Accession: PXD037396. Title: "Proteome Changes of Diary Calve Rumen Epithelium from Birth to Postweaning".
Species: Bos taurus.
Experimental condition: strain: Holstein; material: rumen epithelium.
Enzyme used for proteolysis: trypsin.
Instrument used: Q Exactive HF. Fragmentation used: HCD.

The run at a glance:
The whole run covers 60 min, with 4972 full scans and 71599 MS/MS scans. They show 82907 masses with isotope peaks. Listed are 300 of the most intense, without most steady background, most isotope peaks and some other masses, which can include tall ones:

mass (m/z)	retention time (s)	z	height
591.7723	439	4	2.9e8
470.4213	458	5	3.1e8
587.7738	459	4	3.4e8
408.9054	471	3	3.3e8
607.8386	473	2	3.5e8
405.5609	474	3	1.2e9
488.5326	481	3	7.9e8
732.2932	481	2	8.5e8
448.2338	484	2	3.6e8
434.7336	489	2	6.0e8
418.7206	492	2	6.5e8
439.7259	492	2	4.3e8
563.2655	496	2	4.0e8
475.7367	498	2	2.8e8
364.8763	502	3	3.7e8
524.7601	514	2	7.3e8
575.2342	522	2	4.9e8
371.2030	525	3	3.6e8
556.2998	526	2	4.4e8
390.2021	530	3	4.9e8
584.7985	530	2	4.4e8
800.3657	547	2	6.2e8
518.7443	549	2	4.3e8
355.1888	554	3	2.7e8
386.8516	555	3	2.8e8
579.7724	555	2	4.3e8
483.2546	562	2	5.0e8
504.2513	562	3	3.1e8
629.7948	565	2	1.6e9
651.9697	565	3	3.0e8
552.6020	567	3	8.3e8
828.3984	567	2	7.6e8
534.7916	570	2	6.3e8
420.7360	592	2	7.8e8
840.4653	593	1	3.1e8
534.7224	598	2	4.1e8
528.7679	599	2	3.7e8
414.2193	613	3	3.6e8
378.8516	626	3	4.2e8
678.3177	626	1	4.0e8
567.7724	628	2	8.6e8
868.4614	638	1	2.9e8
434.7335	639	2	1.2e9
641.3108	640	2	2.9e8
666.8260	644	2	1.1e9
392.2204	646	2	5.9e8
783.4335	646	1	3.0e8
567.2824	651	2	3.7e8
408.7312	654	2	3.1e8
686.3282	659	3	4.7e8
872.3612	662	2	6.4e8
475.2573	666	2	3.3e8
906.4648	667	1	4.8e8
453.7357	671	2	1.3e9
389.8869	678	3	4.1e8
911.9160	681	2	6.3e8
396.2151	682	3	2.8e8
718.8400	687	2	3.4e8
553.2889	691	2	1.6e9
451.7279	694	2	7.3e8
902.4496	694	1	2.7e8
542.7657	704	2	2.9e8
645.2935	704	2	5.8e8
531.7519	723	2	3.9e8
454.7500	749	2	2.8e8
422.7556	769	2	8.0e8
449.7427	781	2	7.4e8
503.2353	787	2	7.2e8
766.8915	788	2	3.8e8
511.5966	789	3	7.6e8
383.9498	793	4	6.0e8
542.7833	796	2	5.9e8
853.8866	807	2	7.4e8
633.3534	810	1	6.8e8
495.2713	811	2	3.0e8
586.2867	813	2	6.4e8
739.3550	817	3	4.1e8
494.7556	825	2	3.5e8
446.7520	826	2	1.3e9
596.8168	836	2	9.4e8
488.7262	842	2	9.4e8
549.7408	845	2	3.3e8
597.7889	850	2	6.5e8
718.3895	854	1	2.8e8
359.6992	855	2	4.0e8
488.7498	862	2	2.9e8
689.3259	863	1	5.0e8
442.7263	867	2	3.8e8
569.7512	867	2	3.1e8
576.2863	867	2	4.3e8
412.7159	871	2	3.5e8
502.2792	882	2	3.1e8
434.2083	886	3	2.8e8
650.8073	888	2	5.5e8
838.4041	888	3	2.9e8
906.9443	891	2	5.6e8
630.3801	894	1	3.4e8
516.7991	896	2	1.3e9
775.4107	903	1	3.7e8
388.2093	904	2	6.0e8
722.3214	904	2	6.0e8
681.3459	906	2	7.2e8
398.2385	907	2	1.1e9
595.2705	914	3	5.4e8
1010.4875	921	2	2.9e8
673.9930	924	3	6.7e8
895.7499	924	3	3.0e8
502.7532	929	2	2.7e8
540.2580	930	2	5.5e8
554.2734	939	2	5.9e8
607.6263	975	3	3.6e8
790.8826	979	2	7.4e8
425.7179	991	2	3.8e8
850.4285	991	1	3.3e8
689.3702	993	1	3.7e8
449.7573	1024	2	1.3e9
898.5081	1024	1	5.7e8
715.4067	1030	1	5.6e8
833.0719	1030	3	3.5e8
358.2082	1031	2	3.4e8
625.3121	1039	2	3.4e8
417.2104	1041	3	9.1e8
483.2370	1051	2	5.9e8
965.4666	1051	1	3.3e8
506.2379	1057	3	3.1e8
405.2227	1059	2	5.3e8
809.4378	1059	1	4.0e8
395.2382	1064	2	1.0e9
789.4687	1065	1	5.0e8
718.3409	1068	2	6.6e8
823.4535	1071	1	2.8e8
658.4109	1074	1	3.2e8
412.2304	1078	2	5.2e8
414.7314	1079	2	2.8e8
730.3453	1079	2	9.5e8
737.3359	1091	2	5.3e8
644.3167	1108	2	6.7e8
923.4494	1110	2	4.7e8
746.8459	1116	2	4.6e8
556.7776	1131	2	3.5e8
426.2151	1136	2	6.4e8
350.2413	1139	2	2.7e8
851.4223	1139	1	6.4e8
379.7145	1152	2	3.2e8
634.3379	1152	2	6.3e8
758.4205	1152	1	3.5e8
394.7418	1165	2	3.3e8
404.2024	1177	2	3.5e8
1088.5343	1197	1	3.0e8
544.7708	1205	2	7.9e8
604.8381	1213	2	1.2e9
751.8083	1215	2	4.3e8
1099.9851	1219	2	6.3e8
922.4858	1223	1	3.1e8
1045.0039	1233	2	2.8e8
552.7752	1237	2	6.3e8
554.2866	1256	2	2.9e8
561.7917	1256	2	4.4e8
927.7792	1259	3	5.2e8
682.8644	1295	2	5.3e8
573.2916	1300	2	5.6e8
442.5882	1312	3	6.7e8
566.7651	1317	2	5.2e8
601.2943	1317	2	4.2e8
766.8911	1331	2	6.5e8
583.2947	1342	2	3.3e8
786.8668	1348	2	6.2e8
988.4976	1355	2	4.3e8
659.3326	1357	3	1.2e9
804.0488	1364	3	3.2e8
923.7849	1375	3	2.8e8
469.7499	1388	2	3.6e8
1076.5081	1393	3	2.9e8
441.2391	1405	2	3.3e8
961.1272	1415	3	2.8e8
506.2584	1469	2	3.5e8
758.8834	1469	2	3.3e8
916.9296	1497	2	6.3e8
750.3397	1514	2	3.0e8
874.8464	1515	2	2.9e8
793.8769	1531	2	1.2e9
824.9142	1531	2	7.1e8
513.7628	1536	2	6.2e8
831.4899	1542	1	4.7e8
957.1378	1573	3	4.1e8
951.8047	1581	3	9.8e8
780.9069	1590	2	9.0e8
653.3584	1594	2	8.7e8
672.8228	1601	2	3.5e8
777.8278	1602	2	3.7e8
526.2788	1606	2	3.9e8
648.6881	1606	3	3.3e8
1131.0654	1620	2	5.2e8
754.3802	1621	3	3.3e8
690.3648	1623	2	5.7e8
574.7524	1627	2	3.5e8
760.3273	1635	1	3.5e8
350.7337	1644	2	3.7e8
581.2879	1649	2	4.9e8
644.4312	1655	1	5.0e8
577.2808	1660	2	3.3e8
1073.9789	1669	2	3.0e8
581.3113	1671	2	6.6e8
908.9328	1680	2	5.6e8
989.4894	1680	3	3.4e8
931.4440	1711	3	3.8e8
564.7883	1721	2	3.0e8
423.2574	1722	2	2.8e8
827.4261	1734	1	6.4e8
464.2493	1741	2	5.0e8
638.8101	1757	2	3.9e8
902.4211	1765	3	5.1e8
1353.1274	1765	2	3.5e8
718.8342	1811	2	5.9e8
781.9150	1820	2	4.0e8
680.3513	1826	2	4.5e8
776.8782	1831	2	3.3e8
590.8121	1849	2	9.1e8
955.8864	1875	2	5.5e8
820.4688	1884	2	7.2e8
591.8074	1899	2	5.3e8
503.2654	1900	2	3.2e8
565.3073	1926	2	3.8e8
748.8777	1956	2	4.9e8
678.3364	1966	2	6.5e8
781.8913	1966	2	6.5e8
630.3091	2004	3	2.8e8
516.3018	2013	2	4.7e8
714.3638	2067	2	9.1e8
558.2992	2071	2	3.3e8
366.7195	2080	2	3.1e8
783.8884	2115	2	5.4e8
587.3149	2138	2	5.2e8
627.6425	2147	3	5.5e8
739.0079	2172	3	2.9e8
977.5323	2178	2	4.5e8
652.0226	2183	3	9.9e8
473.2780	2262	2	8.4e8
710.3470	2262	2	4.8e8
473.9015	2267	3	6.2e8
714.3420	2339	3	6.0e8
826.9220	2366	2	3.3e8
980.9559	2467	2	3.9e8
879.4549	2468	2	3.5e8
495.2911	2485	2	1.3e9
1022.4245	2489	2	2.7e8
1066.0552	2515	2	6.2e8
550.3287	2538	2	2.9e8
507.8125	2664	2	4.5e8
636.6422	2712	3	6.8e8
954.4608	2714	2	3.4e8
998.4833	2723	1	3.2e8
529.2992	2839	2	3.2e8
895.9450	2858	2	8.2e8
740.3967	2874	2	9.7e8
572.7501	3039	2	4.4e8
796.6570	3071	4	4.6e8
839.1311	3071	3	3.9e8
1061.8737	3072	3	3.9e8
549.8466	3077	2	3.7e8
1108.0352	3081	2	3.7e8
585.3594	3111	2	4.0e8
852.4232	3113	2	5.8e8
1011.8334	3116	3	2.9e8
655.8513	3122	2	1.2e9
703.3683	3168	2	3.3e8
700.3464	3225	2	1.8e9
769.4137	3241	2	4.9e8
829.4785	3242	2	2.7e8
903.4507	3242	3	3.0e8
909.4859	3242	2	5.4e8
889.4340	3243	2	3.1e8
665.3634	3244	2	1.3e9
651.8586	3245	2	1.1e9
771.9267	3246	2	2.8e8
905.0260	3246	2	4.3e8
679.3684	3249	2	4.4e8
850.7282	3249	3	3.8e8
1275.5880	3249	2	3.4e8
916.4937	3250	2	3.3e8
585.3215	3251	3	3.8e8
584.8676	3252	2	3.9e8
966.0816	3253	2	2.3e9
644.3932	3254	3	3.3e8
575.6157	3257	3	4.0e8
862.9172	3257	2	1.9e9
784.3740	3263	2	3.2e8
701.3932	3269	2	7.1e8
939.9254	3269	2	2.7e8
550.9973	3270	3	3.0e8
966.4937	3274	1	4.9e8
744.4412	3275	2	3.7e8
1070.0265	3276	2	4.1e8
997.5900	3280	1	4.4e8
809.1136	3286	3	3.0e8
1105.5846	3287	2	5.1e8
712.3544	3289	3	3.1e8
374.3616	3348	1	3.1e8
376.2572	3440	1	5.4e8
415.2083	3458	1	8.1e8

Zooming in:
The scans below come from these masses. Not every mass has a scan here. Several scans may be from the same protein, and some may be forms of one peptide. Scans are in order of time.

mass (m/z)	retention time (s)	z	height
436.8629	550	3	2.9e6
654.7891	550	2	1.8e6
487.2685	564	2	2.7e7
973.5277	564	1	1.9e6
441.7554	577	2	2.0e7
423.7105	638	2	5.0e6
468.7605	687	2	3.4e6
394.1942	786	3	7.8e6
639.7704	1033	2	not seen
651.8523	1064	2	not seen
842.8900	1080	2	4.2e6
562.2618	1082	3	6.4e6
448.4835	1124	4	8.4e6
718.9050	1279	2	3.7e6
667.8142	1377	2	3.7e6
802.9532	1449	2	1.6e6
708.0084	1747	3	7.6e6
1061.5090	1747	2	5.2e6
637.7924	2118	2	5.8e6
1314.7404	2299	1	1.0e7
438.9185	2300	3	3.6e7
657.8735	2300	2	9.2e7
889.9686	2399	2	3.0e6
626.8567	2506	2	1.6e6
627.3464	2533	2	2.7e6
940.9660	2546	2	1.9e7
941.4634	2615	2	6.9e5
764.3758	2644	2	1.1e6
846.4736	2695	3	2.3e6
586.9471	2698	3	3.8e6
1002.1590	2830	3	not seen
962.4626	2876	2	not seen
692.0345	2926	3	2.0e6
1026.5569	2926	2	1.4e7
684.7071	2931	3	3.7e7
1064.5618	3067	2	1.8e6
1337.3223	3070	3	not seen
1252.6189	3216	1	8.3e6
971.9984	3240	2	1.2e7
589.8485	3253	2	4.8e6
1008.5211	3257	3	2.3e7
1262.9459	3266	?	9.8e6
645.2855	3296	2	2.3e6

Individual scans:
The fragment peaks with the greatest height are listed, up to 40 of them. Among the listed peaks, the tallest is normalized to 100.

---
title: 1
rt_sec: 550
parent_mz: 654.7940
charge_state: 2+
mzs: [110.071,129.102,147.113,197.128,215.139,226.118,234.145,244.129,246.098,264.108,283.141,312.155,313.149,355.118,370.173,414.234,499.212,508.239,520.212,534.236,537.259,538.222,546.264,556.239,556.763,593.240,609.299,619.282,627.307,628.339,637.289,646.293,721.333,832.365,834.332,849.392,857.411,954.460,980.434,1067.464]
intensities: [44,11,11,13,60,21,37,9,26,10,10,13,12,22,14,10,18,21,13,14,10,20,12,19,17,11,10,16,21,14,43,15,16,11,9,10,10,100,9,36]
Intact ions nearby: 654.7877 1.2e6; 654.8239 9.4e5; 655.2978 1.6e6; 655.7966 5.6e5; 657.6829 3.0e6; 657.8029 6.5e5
Peptide: GC[Carbamidomethyl]HPNDIENPR
Match confidence: 0.90
Assignments: 628.339 = y5, 857.411 = y7, 954.460 = y8, 546.264 = y9++, 355.118 = b3, 537.259 = y9-H2O++, 110.071 = Imm-H

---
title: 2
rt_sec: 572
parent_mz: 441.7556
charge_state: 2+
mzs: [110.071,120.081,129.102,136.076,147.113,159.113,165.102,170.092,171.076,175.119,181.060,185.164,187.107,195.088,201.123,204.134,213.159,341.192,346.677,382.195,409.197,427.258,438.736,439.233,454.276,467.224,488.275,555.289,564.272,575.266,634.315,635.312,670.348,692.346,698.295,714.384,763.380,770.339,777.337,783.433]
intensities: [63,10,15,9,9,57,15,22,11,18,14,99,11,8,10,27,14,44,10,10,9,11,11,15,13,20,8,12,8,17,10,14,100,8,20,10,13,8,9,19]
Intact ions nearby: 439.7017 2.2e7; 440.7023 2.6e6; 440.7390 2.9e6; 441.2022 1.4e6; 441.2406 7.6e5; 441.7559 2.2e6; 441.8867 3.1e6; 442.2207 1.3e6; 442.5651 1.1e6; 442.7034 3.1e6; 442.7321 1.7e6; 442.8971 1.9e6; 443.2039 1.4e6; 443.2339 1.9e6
Peptide: VISELHGK
Match confidence: 0.99
Assignments: 147.113 = y1, 204.134 = y2, 341.192 = y3, 454.276 = y4, 670.348 = y6, 783.433 = y7, 213.159 = b2, 129.102 = y1-H2O, 187.107 = y2-NH3, 185.164 = a2, 195.088 = internal-HG, 201.123 = internal-IS, 467.224 = internal-SELH, 110.071 = Imm-H

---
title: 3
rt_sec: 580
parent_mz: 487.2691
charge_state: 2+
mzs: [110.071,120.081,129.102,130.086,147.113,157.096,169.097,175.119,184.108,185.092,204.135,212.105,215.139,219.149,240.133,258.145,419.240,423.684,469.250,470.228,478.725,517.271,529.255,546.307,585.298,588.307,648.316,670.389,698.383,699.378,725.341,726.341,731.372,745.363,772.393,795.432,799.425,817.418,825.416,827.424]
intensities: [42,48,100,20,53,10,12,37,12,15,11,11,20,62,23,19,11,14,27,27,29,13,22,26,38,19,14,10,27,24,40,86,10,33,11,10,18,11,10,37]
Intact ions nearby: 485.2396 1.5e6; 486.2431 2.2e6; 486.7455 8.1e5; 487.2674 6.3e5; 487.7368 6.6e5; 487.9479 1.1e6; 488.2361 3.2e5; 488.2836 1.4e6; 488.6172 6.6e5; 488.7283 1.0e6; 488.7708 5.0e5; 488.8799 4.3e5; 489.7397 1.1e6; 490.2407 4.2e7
Peptide: KAQEQIEK
Match confidence: 0.90
Assignments: 147.113 = y1, 585.298 = b5, 698.383 = b6, 827.424 = b7, 129.102 = y1-H2O, 130.086 = y1-NH3, 258.145 = y2-H2O, 670.389 = a6

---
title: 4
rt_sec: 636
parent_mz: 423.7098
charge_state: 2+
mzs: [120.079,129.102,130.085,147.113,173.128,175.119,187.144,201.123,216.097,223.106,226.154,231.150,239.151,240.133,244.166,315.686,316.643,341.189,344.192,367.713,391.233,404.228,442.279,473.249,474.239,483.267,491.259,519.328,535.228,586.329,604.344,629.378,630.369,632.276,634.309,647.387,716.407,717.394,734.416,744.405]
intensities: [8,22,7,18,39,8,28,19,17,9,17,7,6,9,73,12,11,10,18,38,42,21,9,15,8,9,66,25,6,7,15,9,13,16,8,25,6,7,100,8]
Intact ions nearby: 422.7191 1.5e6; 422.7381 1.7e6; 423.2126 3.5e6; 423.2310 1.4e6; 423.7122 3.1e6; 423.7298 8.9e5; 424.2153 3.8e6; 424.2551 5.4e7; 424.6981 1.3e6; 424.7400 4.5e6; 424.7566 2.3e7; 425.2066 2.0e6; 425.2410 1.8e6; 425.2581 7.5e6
Peptide: TIPEAC[Carbamidomethyl]R
Match confidence: 0.50
Assignments: 175.119 = y1, 535.228 = y4, 632.276 = y5, 316.643 = y5++, 187.144 = a2
Another precursor seems to contribute: LSQKFPK, charge 2, m/z 424.25; its peaks: 147.113 = y1, 201.123 = b2, 244.166 = y2, 391.233 = y3, 519.328 = y4, 604.344 = b5, 647.387 = y5, 734.416 = y6

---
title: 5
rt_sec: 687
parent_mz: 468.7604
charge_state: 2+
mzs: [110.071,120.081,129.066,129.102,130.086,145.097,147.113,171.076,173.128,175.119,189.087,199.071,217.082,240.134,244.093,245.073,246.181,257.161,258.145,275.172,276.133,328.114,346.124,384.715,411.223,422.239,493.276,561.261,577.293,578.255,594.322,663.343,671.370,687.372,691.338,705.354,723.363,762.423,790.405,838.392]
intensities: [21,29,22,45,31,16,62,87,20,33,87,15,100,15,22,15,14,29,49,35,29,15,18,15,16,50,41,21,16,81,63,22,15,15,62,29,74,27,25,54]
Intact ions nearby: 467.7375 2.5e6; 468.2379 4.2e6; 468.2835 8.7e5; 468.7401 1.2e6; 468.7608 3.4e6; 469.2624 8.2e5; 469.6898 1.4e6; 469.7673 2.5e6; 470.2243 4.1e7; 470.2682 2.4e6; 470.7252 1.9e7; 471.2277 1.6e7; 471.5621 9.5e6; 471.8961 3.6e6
Peptide: RYEEIVK
Match confidence: 0.35
Assignments: 147.113 = y1, 246.181 = y2, 578.255 = b4, 691.338 = b5, 790.405 = b6, 129.102 = y1-H2O, 130.086 = y1-NH3, 663.343 = a5

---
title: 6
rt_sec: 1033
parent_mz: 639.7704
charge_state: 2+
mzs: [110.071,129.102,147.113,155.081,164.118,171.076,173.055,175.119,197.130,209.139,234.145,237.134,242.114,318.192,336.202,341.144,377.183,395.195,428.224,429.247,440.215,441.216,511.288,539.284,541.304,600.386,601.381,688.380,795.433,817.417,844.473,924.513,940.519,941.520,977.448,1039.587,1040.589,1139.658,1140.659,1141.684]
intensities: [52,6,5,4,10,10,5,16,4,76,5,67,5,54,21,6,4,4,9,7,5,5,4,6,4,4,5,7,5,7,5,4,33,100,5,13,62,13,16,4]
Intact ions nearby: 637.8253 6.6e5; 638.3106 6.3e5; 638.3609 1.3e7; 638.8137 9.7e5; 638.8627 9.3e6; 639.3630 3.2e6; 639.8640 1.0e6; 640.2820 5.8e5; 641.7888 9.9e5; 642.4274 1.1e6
Peptide: GDEC[Carbamidomethyl]EFLGHSK
Match confidence: 0.90
Assignments: 147.113 = y1, 234.145 = y2, 428.224 = y4, 541.304 = y5, 688.380 = y6, 817.417 = y7, 977.448 = y8, 173.055 = b2, 129.102 = y1-H2O, 110.071 = Imm-H

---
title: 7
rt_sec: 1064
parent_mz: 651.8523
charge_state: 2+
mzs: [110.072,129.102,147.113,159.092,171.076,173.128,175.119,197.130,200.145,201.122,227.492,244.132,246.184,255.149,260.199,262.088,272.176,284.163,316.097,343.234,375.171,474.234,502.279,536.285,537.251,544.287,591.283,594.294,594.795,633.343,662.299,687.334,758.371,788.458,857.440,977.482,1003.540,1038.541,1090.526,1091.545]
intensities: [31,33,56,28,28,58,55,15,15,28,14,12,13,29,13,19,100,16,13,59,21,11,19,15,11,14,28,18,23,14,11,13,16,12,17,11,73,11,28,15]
Peptide: WISQDKEVAVK
Match confidence: 0.99
Assignments: 147.113 = y1, 246.184 = y2, 788.458 = y7, 1003.540 = y9, 502.279 = y9++, 758.371 = b6, 129.102 = y1-H2O, 272.176 = a2, 159.092 = Imm-W

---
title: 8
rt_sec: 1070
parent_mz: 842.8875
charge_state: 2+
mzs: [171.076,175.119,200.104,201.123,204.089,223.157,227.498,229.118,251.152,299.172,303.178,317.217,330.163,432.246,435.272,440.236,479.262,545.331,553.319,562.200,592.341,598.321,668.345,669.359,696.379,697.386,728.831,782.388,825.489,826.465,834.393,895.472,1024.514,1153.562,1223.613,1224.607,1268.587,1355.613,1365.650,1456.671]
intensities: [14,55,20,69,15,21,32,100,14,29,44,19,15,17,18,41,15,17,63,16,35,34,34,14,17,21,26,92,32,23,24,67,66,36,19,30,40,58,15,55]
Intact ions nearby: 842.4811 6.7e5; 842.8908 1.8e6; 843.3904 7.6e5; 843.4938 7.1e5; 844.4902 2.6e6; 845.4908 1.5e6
Peptide: VETSDEEINDLHQR
Match confidence: 0.99
Assignments: 175.119 = y1, 303.178 = y2, 440.236 = y3, 553.319 = y4, 668.345 = y5, 782.388 = y6, 895.472 = y7, 1024.514 = y8, 1153.562 = y9, 1268.587 = y10, 1355.613 = y11, 1456.671 = y12, 728.831 = y12++, 229.118 = b2, 330.163 = b3, 201.123 = a2, 223.157 = internal-LH-CO, 251.152 = internal-LH

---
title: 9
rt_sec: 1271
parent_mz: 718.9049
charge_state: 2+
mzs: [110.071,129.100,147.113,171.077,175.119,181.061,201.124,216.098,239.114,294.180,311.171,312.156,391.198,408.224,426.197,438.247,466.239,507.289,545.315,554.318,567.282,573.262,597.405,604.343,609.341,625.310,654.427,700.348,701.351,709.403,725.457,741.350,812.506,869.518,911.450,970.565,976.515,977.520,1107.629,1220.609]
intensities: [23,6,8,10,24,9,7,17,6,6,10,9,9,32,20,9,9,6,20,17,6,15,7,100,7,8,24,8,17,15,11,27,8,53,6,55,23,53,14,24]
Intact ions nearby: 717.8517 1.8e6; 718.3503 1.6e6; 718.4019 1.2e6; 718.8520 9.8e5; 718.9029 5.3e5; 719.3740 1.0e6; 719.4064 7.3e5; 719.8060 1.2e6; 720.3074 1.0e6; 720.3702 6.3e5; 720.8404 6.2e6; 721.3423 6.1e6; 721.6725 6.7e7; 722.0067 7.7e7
Peptide: LSQHTGSGAPVLLR via the M+1 peak
Match confidence: 0.98
Assignments: 175.119 = y1, 597.405 = y5, 725.457 = y7, 812.506 = y8, 869.518 = y9, 970.565 = y10, 1107.629 = y11, 554.318 = y11++, 201.124 = b2, 466.239 = b4, 567.282 = b5, 545.315 = y11-H2O++, 609.341 = y12-H2O++, 311.171 = b3-H2O, 312.156 = b3-NH3, 438.247 = a4, 709.403 = precursor-H2O++, 216.098 = internal-SGA, 110.071 = Imm-H

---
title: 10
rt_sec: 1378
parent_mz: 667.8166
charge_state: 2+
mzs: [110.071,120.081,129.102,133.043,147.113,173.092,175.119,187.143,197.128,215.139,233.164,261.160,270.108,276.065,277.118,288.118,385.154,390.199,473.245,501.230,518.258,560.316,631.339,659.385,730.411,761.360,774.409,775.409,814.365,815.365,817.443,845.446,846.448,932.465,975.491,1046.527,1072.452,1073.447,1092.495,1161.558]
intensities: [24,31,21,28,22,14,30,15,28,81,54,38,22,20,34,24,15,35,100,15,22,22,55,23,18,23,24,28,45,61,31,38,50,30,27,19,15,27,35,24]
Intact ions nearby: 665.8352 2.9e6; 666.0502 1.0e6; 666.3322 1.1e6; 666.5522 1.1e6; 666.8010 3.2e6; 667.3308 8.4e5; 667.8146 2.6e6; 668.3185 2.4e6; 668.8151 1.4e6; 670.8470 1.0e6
Peptide: EIC[Carbamidomethyl]DSVLQNEK
Match confidence: 0.99
Assignments: 147.113 = y1, 390.199 = y3, 518.258 = y4, 631.339 = y5, 730.411 = y6, 817.443 = y7, 932.465 = y8, 1092.495 = y9, 129.102 = y1-H2O, 501.230 = y4-NH3, 385.154 = b3-H2O, 215.139 = a2, 133.043 = Imm-C(cam)

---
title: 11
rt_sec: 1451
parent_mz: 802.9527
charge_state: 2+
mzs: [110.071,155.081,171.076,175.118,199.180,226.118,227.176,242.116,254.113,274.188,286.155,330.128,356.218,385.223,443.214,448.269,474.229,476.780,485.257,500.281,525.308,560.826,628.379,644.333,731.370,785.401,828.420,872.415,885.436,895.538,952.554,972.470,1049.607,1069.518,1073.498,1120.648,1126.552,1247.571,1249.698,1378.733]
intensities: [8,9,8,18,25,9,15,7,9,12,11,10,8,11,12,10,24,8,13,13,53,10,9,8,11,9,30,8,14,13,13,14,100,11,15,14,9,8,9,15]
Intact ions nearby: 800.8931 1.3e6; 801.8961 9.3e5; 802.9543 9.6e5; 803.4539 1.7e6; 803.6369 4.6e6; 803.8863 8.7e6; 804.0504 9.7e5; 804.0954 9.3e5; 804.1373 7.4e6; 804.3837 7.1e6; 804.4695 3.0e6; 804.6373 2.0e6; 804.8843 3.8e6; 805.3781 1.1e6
Peptide: IIEEAPGPGIKPEVR
Match confidence: 0.99
Assignments: 175.118 = y1, 274.188 = y2, 500.281 = y4, 628.379 = y5, 895.538 = y8, 448.269 = y8++, 952.554 = y9, 476.780 = y9++, 1049.607 = y10, 525.308 = y10++, 1120.648 = y11, 560.826 = y11++, 1249.698 = y12, 1378.733 = y13, 227.176 = b2, 356.218 = b3, 485.257 = b4, 385.223 = y3-H2O, 199.180 = a2, 155.081 = internal-PG, 226.118 = internal-APG, 330.128 = internal-EEA, 443.214 = internal-IEEA

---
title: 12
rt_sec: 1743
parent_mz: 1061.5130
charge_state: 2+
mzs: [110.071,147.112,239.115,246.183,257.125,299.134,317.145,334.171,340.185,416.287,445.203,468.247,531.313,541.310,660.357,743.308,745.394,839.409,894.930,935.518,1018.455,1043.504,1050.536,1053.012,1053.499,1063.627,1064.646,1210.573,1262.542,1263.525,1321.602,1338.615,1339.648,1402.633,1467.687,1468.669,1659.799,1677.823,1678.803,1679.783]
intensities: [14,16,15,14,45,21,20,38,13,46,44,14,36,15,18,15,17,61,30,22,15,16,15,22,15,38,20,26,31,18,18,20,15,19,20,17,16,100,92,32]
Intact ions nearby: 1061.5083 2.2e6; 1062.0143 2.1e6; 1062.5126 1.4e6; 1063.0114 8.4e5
Peptide: TSQQPLEQC[Carbamidomethyl]DFKEN[Deamidated]GLVK
Match confidence: 0.99
Assignments: 147.112 = y1, 246.183 = y2, 416.287 = y4, 531.313 = y5, 660.357 = y6, 935.518 = y8, 1050.536 = y9, 1210.573 = y10, 1467.687 = y12, 1677.823 = y14, 839.409 = y14++, 317.145 = b3, 445.203 = b4, 1321.602 = y11-NH3, 1659.799 = y14-H2O, 894.930 = y15-NH3++, 299.134 = b3-H2O, 257.125 = internal-QQ, 340.185 = internal-PLE, 468.247 = internal-QPLE

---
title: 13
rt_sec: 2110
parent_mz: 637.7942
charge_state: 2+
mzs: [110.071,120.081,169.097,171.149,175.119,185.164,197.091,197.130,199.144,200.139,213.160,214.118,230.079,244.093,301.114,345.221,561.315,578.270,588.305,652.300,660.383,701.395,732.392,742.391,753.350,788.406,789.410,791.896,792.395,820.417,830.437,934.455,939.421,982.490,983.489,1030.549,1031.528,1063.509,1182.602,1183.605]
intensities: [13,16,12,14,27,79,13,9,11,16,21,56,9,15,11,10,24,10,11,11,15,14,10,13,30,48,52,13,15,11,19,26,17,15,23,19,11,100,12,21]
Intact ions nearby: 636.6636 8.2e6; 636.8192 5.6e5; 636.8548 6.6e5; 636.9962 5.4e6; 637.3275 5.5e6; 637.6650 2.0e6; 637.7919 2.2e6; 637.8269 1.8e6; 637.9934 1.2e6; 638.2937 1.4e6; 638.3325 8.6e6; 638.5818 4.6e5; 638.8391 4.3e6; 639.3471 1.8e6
Peptide: FSTWTNSEFR
Match confidence: 0.90
Assignments: 175.119 = y1, 652.300 = y5, 753.350 = y6, 939.421 = y7, 120.081 = Imm-F
Another precursor seems to contribute: VNINGGAVSLGHPIGMSGAR, charge 3, m/z 636.33; its peaks: 214.118 = b2, 578.270 = y6, 788.406 = y8, 982.490 = y10, 1182.602 = y12

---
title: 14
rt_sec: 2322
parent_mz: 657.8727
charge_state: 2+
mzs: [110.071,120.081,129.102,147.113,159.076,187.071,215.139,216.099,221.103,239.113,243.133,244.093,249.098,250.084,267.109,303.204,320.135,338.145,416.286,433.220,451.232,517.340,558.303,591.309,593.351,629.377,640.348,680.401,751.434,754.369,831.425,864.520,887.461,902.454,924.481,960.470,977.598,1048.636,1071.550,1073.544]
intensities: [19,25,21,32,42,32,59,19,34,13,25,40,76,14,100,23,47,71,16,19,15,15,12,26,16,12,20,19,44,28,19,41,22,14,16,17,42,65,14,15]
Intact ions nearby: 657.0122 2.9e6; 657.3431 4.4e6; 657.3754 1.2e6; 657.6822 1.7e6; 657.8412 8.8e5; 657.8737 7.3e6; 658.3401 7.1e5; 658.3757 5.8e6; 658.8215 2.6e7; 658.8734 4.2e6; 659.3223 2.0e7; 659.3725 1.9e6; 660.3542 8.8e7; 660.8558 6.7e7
Peptide: EHALLAYTLGVK
Match confidence: 0.99
Assignments: 147.113 = y1, 303.204 = y3, 416.286 = y4, 517.340 = y5, 680.401 = y6, 751.434 = y7, 864.520 = y8, 977.598 = y9, 1048.636 = y10, 593.351 = y11++, 267.109 = b2, 338.145 = b3, 451.232 = b4, 129.102 = y1-H2O, 249.098 = b2-H2O, 320.135 = b3-H2O, 433.220 = b4-H2O, 239.113 = a2, 215.139 = internal-TL, 110.071 = Imm-H

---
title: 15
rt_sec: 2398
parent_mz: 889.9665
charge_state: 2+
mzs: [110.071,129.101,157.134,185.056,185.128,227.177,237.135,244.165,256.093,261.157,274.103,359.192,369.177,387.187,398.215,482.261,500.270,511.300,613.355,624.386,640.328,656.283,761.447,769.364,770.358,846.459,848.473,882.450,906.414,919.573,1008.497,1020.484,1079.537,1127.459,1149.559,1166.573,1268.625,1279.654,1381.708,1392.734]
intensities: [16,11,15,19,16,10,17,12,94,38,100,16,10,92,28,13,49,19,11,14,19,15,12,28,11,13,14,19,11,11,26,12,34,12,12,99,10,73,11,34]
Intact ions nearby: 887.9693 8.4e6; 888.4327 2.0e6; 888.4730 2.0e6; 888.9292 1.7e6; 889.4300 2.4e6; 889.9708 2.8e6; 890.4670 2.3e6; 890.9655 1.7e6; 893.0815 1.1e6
Peptide: DSALLLSAC[Carbamidomethyl]SHLLHNK
Match confidence: 0.99
Assignments: 261.157 = y2, 398.215 = y3, 511.300 = y4, 624.386 = y5, 761.447 = y6, 848.473 = y7, 1008.497 = y8, 1079.537 = y9, 1166.573 = y10, 1279.654 = y11, 640.328 = y11++, 1392.734 = y12, 274.103 = b3, 387.187 = b4, 500.270 = b5, 613.355 = b6, 1268.625 = b12, 1381.708 = b13, 129.101 = y1-H2O, 1149.559 = y10-NH3, 185.056 = b2-H2O, 256.093 = b3-H2O, 369.177 = b4-H2O, 482.261 = b5-H2O, 359.192 = a4, 157.134 = internal-AL-CO, 185.128 = internal-AL, 227.177 = internal-LL, 110.071 = Imm-H

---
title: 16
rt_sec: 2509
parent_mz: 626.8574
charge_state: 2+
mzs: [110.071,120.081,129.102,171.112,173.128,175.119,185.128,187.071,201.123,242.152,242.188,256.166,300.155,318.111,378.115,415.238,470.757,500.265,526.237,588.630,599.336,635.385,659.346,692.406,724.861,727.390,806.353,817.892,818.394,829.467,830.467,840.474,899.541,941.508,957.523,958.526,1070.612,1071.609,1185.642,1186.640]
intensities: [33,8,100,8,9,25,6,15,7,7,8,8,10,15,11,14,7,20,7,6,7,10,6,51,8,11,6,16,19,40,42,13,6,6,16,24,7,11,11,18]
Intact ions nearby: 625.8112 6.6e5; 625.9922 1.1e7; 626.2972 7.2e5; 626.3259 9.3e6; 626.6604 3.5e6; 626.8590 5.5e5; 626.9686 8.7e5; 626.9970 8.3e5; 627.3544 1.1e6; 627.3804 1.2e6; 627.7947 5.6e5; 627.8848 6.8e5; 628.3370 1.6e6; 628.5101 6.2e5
Peptide: VAEILQVPPMR
Match confidence: 0.90
Assignments: 175.119 = y1, 500.265 = y4, 599.336 = y5, 727.390 = y6, 840.474 = y7, 171.112 = b2, 300.155 = b3

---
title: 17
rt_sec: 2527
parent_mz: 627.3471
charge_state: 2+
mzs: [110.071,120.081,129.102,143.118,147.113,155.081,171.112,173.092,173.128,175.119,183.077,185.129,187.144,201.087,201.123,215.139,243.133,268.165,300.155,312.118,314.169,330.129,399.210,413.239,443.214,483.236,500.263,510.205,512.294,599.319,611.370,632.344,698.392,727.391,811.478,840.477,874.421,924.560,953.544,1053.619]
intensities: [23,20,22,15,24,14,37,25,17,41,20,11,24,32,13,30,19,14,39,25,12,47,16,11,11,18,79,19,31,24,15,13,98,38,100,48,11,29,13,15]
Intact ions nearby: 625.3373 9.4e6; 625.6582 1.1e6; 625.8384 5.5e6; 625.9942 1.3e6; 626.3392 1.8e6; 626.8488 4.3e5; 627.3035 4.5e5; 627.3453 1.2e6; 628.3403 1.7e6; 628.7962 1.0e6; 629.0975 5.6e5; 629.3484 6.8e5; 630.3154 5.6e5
Peptide: EAEILSVLSHR
Match confidence: 0.99
Assignments: 175.119 = y1, 399.210 = y3, 512.294 = y4, 611.370 = y5, 698.392 = y6, 811.478 = y7, 924.560 = y8, 1053.619 = y9, 201.087 = b2, 330.129 = b3, 443.214 = b4, 183.077 = b2-H2O, 312.118 = b3-H2O, 173.092 = a2, 173.128 = internal-LS-CO, 201.123 = internal-LS, 215.139 = internal-EI-CO, 243.133 = internal-EI, 314.169 = internal-AEI, 110.071 = Imm-H

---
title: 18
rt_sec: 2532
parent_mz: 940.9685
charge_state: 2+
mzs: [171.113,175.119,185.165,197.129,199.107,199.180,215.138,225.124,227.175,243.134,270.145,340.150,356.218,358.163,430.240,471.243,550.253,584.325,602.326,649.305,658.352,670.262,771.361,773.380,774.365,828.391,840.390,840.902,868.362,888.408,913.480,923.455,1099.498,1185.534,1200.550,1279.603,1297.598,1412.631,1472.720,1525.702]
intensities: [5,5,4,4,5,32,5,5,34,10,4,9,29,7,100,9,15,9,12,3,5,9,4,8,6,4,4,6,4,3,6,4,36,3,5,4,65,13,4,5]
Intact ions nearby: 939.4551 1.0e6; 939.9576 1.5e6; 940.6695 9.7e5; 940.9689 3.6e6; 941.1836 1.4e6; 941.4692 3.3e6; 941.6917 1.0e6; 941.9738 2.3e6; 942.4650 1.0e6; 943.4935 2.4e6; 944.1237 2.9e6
Peptide: LLELDPTPNDDLDPGTR
Match confidence: 0.99
Assignments: 175.119 = y1, 430.240 = y4, 658.352 = y6, 773.380 = y7, 888.408 = y8, 1099.498 = y10, 550.253 = y10++, 1200.550 = y11, 1297.598 = y12, 649.305 = y12++, 1412.631 = y13, 1525.702 = y14, 227.175 = b2, 356.218 = b3, 584.325 = b5, 1279.603 = y12-H2O, 199.180 = a2, 171.113 = internal-PT-CO, 199.107 = internal-PT, 215.138 = internal-LE-CO, 225.124 = internal-LE-H2O, 243.134 = internal-LE, 340.150 = internal-ELD-H2O, 358.163 = internal-ELD, 471.243 = internal-LELD

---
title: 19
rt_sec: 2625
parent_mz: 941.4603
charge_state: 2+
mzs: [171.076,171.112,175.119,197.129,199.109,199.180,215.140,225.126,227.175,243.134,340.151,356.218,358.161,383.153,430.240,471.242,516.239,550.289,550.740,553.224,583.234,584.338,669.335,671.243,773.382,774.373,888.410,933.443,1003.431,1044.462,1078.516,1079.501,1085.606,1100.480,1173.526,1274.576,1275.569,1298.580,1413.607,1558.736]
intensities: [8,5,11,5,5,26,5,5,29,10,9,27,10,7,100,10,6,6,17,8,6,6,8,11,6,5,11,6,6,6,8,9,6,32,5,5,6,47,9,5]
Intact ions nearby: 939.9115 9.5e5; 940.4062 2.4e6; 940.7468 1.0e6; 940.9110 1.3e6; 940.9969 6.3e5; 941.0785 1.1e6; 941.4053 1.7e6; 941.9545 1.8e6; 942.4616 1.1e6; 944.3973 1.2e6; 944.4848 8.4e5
Compared with scan 18, the neutral mass is about 0.98 Da heavier. Recurring here: that scan's b2, b3, y1, y4, y7 and y8. Shifted by that mass, divided by the ion's charge: scan 18's y10 to 1100.480, y10++ to 550.740, y12 to 1298.580, y13 to 1413.607.
Peptide: LLELDPTPN[Deamidated]DDLDPGTR
Match confidence: 0.98
Assignments: 175.119 = y1, 430.240 = y4, 773.382 = y7, 888.410 = y8, 1003.431 = y9, 1100.480 = y10, 550.740 = y10++, 1298.580 = y12, 1413.607 = y13, 227.175 = b2, 356.218 = b3, 199.180 = a2, 171.112 = internal-PT-CO, 199.109 = internal-PT, 215.140 = internal-LE-CO, 243.134 = internal-LE, 340.151 = internal-ELD-H2O, 358.161 = internal-ELD, 471.242 = internal-LELD

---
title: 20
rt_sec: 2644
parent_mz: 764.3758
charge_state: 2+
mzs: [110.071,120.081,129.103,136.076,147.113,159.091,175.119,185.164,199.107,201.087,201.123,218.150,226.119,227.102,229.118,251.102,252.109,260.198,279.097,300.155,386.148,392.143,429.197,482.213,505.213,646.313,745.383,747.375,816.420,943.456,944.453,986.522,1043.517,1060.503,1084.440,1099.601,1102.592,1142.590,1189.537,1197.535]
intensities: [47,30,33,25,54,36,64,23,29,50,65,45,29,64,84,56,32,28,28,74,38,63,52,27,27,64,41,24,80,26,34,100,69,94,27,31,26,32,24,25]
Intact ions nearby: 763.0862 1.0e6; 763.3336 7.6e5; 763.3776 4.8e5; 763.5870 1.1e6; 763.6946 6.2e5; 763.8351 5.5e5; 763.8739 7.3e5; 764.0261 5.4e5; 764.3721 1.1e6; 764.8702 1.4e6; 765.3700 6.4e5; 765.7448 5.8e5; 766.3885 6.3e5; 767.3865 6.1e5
Peptide: DYFGAHTYELLAK
Match confidence: 0.85
Assignments: 147.113 = y1, 218.150 = y2, 1102.592 = y10, 279.097 = b2, 1084.440 = b9, 1197.535 = b10, 129.103 = y1-H2O, 201.123 = y2-NH3, 251.102 = a2, 110.071 = Imm-H, 120.081 = Imm-F, 136.076 = Imm-Y

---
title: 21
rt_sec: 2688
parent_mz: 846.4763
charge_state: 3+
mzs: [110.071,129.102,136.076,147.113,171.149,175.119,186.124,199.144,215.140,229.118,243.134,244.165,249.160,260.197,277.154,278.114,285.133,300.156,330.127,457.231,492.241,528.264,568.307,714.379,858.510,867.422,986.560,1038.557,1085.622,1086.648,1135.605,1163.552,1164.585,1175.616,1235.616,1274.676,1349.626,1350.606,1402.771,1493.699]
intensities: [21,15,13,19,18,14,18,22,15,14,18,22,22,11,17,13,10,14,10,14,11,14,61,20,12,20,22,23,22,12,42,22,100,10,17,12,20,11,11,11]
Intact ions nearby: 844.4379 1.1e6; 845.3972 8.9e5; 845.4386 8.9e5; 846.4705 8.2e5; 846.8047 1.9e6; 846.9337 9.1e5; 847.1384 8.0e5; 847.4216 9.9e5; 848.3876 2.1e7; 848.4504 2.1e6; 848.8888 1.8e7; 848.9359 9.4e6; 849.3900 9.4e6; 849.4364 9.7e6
Peptide: IEGLDIHFIHVKPPNLPSGQTPK
Match confidence: 0.90
Assignments: 147.113 = y1, 244.165 = y2, 714.379 = y7, 1135.605 = y11, 568.307 = y11++, 243.134 = b2, 300.156 = b3, 528.264 = b5, 1038.557 = b9, 1175.616 = b10, 1274.676 = b11, 1402.771 = b12, 129.102 = y1-H2O, 215.140 = a2, 110.071 = Imm-H

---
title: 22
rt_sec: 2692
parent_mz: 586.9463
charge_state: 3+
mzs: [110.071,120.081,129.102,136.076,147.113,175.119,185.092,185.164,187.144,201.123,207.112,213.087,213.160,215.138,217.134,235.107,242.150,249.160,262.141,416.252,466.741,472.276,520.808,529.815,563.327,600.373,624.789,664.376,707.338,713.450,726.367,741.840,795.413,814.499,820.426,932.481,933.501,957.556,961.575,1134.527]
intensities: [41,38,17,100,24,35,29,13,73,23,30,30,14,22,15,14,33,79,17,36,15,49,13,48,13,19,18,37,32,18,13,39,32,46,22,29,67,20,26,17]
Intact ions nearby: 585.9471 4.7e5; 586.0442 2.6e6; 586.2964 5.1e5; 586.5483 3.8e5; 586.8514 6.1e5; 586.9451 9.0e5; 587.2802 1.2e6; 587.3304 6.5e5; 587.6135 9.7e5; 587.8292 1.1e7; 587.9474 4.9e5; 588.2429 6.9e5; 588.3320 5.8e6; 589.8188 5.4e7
Peptide: YLSFNSDHMTFLQR
Match confidence: 0.99
Assignments: 175.119 = y1, 563.327 = y4, 664.376 = y5, 795.413 = y6, 932.481 = y7, 466.741 = y7++, 1134.527 = y9, 624.789 = y10++, 741.840 = y12++, 249.160 = a2, 110.071 = Imm-H, 120.081 = Imm-F, 136.076 = Imm-Y

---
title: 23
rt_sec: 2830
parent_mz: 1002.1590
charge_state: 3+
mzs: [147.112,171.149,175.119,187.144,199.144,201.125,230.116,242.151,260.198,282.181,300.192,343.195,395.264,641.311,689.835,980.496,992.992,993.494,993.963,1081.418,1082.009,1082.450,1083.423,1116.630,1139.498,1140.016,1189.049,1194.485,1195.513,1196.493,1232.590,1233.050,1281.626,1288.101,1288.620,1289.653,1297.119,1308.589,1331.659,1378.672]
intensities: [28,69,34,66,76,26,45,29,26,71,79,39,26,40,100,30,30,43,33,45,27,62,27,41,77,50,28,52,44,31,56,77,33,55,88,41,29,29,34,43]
Peptide: VVTIQSVDSNMC[Carbamidomethyl]C[Carbamidomethyl]GTHVSNLSDLQVIK
Match confidence: 0.90
Assignments: 147.112 = y1, 260.198 = y2, 1116.630 = y10, 1082.009 = y19++, 1139.498 = y20++, 1189.049 = y21++, 1232.590 = y22++, 199.144 = b2, 300.192 = b3, 1288.101 = y23-NH3++, 282.181 = b3-H2O, 395.264 = b4-H2O, 171.149 = a2, 343.195 = internal-TIQ

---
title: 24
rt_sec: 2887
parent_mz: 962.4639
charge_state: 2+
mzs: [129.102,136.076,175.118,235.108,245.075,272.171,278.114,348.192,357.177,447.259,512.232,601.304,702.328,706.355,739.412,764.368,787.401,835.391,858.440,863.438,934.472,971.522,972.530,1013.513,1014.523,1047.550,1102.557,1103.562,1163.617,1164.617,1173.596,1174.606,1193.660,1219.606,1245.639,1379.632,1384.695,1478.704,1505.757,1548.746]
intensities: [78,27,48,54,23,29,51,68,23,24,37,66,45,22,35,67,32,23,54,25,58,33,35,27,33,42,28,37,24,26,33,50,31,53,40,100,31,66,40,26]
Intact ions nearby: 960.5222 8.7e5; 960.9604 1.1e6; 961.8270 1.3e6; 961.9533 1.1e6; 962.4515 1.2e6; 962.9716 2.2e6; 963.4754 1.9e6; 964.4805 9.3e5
Peptide: YNVYGYTGQGVFSN[Deamidated]VVR
Match confidence: 0.30
Not ruled out: YNVYGYTGQ[Deamidated]GVFSNVVR (confidence 0.05)
The fragments leave the site open.
Assignments under the best match: 175.118 = y1, 1164.617 = y11, 1384.695 = y13, 278.114 = b2, 136.076 = Imm-Y

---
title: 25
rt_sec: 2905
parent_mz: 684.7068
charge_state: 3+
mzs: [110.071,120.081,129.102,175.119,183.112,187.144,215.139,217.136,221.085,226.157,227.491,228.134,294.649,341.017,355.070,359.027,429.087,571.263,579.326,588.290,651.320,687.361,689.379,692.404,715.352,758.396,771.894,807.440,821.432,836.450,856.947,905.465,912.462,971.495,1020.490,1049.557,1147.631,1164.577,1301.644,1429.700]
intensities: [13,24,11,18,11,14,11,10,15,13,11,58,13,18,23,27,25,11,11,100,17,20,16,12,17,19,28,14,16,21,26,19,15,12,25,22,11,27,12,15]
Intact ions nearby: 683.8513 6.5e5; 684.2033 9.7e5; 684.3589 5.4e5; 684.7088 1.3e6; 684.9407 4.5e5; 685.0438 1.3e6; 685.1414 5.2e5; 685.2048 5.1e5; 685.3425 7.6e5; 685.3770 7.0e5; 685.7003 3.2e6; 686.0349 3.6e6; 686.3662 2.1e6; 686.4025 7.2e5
Peptide: LNLPKPQQIDFAVPANMR
Match confidence: 0.90
Assignments: 175.119 = y1, 588.290 = y5, 294.649 = y5++, 687.361 = y6, 758.396 = y7, 905.465 = y8, 1020.490 = y9, 228.134 = b2, 571.263 = y5-NH3, 579.326 = internal-PKPQQ, 692.404 = internal-PKPQQI, 120.081 = Imm-F
Another precursor seems to contribute: ITQAVLGAHDGGVFGLC[Carbamidomethyl]ALR, charge 3, m/z 685.70; its peaks: 215.139 = b2, 689.379 = y6, 1049.557 = y10, 1164.577 = y11, 1301.644 = y12, 1429.700 = y14

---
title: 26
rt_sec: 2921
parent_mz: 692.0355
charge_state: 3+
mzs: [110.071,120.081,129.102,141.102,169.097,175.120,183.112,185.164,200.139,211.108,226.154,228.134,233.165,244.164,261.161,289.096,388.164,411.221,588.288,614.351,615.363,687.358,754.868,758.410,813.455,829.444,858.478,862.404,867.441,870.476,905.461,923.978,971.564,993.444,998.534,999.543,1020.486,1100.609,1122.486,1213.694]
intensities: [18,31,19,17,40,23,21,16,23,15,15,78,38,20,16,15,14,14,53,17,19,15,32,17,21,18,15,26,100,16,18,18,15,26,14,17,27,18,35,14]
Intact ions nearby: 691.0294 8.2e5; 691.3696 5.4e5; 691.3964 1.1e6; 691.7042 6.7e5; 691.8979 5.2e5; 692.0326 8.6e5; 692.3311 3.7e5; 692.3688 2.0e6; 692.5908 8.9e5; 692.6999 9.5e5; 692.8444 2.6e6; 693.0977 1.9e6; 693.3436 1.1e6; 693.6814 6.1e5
Peptide: no reliable match

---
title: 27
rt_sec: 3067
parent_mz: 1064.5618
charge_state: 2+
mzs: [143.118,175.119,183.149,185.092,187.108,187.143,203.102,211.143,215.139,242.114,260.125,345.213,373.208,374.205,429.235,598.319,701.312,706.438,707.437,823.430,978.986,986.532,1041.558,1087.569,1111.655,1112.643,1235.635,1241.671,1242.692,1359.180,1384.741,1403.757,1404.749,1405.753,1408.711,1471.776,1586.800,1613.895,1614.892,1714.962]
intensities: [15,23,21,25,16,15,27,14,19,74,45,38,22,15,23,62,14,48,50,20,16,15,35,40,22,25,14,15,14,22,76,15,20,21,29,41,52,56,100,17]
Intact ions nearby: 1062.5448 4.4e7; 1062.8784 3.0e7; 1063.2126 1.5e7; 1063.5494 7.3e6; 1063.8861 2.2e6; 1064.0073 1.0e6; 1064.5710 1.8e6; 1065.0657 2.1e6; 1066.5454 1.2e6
Peptide: SVIELDSPTVTAEQVAAIER
Match confidence: 0.90
Assignments: 175.119 = y1, 986.532 = y9, 1087.569 = y10, 1384.741 = y13, 1471.776 = y14, 1586.800 = y15, 187.108 = b2, 429.235 = b4, 1041.558 = b10, 823.430 = b8-H2O, 373.208 = internal-TVTA

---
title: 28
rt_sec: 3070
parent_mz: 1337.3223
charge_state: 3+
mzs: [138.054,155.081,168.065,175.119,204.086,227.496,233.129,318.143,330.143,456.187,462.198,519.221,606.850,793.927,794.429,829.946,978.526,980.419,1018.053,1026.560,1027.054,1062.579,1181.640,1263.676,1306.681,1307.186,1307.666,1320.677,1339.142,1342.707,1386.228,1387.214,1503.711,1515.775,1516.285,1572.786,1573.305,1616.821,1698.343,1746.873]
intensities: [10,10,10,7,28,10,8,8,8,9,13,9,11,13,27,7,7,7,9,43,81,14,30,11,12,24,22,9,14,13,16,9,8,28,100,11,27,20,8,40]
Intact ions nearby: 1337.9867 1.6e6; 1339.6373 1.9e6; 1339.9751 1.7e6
Peptide: GPYSNPYSNPYSASYPAAAPPLSAPNYPTISRPLIC[Carbamidomethyl]R
Match confidence: 0.90
Assignments: 175.119 = y1, 606.850 = y10++, 793.927 = y13++, 1026.560 = y18++, 1181.640 = y22++, 1306.681 = y24++, 1515.775 = y28++, 1572.786 = y29++, 155.081 = b2, 318.143 = b3, 519.221 = b5, 980.419 = b9, 1018.053 = y18-NH3++, 462.198 = internal-PYSN, 1027.054 = y18++ M+1, 1307.186 = y24++ M+1

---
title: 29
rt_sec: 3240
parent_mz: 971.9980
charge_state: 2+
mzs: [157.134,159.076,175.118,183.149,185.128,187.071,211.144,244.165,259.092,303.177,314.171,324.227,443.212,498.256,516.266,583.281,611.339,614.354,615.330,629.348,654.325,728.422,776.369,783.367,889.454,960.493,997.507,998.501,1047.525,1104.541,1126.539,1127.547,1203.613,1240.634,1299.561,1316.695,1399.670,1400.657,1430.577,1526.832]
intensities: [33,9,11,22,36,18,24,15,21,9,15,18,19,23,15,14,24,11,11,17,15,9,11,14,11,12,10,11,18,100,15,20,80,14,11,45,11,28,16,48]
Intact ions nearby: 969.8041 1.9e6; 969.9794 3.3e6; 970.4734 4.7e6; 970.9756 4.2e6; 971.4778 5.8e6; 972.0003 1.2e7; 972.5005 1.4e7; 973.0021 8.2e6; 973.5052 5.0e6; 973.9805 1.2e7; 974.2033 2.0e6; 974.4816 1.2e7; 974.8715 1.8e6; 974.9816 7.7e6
Peptide: GEETPIIVGSALC[Carbamidomethyl]ALEQR
Match confidence: 0.99
Assignments: 175.118 = y1, 303.177 = y2, 776.369 = y6, 889.454 = y7, 960.493 = y8, 1047.525 = y9, 1104.541 = y10, 1203.613 = y11, 1316.695 = y12, 1526.832 = y14, 187.071 = b2, 159.076 = a2, 183.149 = internal-PI-CO, 211.144 = internal-PI, 259.092 = internal-EE, 324.227 = internal-PII
Another precursor seems to contribute: ALEEVC[Carbamidomethyl]IETIEAGFMTK, charge 2, m/z 970.97; its peaks: 185.128 = b2, 314.171 = b3, 443.212 = b4, 654.325 = y6, 783.367 = y7, 997.507 = y9, 1126.539 = y10

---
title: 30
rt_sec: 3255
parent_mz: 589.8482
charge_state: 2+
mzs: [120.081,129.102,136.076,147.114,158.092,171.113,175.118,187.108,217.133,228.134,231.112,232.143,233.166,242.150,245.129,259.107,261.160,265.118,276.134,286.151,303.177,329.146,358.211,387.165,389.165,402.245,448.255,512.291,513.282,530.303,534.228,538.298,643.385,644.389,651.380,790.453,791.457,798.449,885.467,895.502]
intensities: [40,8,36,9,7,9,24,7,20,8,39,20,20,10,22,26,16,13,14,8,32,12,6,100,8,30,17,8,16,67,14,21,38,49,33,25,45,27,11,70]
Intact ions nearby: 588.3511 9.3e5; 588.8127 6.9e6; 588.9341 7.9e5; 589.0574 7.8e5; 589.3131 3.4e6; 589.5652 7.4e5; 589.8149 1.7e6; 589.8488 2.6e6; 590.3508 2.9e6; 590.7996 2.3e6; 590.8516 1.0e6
Peptide: LGIPFIYSLR
Match confidence: 0.99
Assignments: 175.118 = y1, 538.298 = y4, 651.380 = y5, 798.449 = y6, 895.502 = y7, 448.255 = y7++, 171.113 = b2, 158.092 = y1-NH3, 358.211 = y3-NH3, 120.081 = Imm-F, 136.076 = Imm-Y

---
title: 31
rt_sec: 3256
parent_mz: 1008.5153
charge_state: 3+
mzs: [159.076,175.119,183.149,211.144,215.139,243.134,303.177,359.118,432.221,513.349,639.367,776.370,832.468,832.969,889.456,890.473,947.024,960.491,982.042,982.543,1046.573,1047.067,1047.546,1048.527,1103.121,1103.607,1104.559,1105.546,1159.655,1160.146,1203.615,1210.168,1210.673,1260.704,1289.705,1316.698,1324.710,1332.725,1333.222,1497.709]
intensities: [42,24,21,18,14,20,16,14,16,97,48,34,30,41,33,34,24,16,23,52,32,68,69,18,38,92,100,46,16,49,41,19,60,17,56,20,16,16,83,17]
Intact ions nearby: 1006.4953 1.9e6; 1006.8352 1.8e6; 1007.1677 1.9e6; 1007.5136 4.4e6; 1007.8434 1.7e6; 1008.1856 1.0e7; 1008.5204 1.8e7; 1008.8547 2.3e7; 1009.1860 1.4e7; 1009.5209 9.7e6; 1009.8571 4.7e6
Compared with scan 29, the neutral mass is about 1080.54 Da heavier. Shared peaks include scan 29's y1, y2, y6, y7, y8, y11 and y12.
Peptide: ELLTEFGYKGEETPIIVGSALC[Carbamidomethyl]ALEQR
Match confidence: 0.90
Assignments: 175.119 = y1, 303.177 = y2, 432.221 = y3, 776.370 = y6, 889.456 = y7, 960.491 = y8, 1203.615 = y11, 1316.698 = y12, 243.134 = b2, 1497.709 = b13, 215.139 = a2

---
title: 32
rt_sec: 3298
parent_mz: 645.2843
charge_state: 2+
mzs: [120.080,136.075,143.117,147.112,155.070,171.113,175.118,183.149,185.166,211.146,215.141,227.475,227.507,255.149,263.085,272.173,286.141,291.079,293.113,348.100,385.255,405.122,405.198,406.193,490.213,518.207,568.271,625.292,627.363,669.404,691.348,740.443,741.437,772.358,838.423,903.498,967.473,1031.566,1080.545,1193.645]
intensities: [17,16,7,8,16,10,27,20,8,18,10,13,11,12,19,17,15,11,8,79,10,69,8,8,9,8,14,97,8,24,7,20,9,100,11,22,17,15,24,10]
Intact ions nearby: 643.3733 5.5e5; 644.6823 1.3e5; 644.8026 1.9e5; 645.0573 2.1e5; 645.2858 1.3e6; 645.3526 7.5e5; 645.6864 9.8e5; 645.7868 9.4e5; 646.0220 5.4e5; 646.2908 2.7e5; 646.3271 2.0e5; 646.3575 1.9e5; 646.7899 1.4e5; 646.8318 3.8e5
Peptide: C[Pyro-carbamidomethyl]FGGLFGYTER
Match confidence: 0.75
Assignments: 175.118 = y1, 568.271 = y4, 625.292 = y5, 772.358 = y6, 291.079 = b2, 348.100 = b3, 405.122 = b4, 518.207 = b5, 263.085 = a2, 490.213 = a5, 143.117 = internal-GL-CO, 171.113 = internal-GL, 120.080 = Imm-F, 136.075 = Imm-Y

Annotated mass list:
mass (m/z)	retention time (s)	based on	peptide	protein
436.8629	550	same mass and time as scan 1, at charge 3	GC[Carbamidomethyl]HPNDIENPR	ITGB1
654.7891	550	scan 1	GC[Carbamidomethyl]HPNDIENPR	ITGB1
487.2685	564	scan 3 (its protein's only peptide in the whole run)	KAQEQIEK	EDRF1 (rests on one peptide)
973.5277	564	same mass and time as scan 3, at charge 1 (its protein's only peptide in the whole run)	KAQEQIEK	EDRF1 (rests on one peptide)
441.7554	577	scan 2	VISELHGK	RPLP2
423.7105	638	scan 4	TIPEAC[Carbamidomethyl]R (only a guess)	FBLN5, if the peptide is right
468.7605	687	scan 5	RYEEIVK (only a guess)	EEF1A1, if the peptide is right
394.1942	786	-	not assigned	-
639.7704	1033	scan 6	GDEC[Carbamidomethyl]EFLGHSK	TUFM
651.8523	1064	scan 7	WISQDKEVAVK	MAP3K20
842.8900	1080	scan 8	VETSDEEINDLHQR	EPHX1
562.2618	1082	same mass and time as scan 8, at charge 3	VETSDEEINDLHQR	EPHX1
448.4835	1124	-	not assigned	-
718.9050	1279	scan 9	LSQHTGSGAPVLLR via the M+1 peak	ETHE1
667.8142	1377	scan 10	EIC[Carbamidomethyl]DSVLQNEK	UGT2A1
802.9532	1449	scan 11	IIEEAPGPGIKPEVR	MCCC1
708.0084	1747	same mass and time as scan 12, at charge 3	TSQQPLEQC[Carbamidomethyl]DFKEN[Deamidated]GLVK	CATHL2
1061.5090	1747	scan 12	TSQQPLEQC[Carbamidomethyl]DFKEN[Deamidated]GLVK	CATHL2
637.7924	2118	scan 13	FSTWTNSEFR	EPHX1
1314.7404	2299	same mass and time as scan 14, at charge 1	EHALLAYTLGVK	EEF1A1 (or a close relative)
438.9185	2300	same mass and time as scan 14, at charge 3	EHALLAYTLGVK	EEF1A1 (or a close relative)
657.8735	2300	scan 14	EHALLAYTLGVK	EEF1A1 (or a close relative)
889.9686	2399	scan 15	DSALLLSAC[Carbamidomethyl]SHLLHNK	UGT1A1
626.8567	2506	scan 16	VAEILQVPPMR	NDUFV2
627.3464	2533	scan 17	EAEILSVLSHR	MAP3K20
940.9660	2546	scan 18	LLELDPTPNDDLDPGTR	CATHL2
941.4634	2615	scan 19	LLELDPTPN[Deamidated]DDLDPGTR	CATHL2
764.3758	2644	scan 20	DYFGAHTYELLAK	PGD
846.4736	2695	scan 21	IEGLDIHFIHVKPPNLPSGQTPK	EPHX1
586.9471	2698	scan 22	YLSFNSDHMTFLQR	UGT1A1
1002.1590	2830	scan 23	VVTIQSVDSNMC[Carbamidomethyl]C[Carbamidomethyl]GTHVSNLSDLQVIK	a variant or close relative of AARSD1
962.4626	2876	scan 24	YNVYGYTGQGVFSN[Deamidated]VVR (only a guess)	PRP4K, if the peptide is right
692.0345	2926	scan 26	not assigned	-
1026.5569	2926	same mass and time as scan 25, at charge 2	LNLPKPQQIDFAVPANMR	ETHE1
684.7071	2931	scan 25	LNLPKPQQIDFAVPANMR	ETHE1
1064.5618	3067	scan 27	SVIELDSPTVTAEQVAAIER	AARSD1
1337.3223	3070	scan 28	GPYSNPYSNPYSASYPAAAPPLSAPNYPTISRPLIC[Carbamidomethyl]R	FBLN5
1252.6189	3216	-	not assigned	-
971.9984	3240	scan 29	GEETPIIVGSALC[Carbamidomethyl]ALEQR	TUFM
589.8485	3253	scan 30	LGIPFIYSLR	UGT2A1
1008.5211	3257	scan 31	ELLTEFGYKGEETPIIVGSALC[Carbamidomethyl]ALEQR	TUFM
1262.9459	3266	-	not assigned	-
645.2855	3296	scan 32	C[Pyro-carbamidomethyl]FGGLFGYTER (uncertain)	EPHX1, if the peptide is right

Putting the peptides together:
- Scans 6, 29 and 31: 3 peptides of Elongation factor Tu, mitochondrial (TUFM, P49410). These scans cover residues 201-227 and 287-297 of its 452 residues.
- Scans 7 and 17: 2 peptides of Mitogen-activated protein kinase kinase kinase 20 (MAP3K20, A0A3Q1LH95). These scans cover residues 35-45 and 53-63 of its 800 residues.
- Scans 8, 13 and 21: 3 peptides of Epoxide hydrolase 1 (EPHX1, A0A3Q1M9R4). These scans cover residues 112-125, 179-201 and 387-396 of its 510 residues. Scan 32 may belong here too.
- Scans 9 and 25: 2 peptides of Persulfide dioxygenase ETHE1, mitochondrial (ETHE1, Q3T094). These scans cover residues 13-26 and 229-246 of its 254 residues.
- Scans 10 and 30: 2 peptides of UDP-glucuronosyltransferase (UGT2A1, G3N150). These scans cover residues 125-135 and 164-173 of its 528 residues.
- Scans 12, 18 and 19: 2 peptides of Cathelicidin-2 (CATHL2, P19660). These scans cover residues 57-73 and 88-105 of its 176 residues.
- Scans 15 and 22: 2 peptides of UDP-glucuronosyltransferase (UGT1A1, A7YWD3). These scans cover residues 119-134 and 196-209 of its 533 residues.
- Scans 23 and 27: 2 peptides of Alanyl-tRNA editing protein Aarsd1 (AARSD1, Q32LK1) or of its close relatives.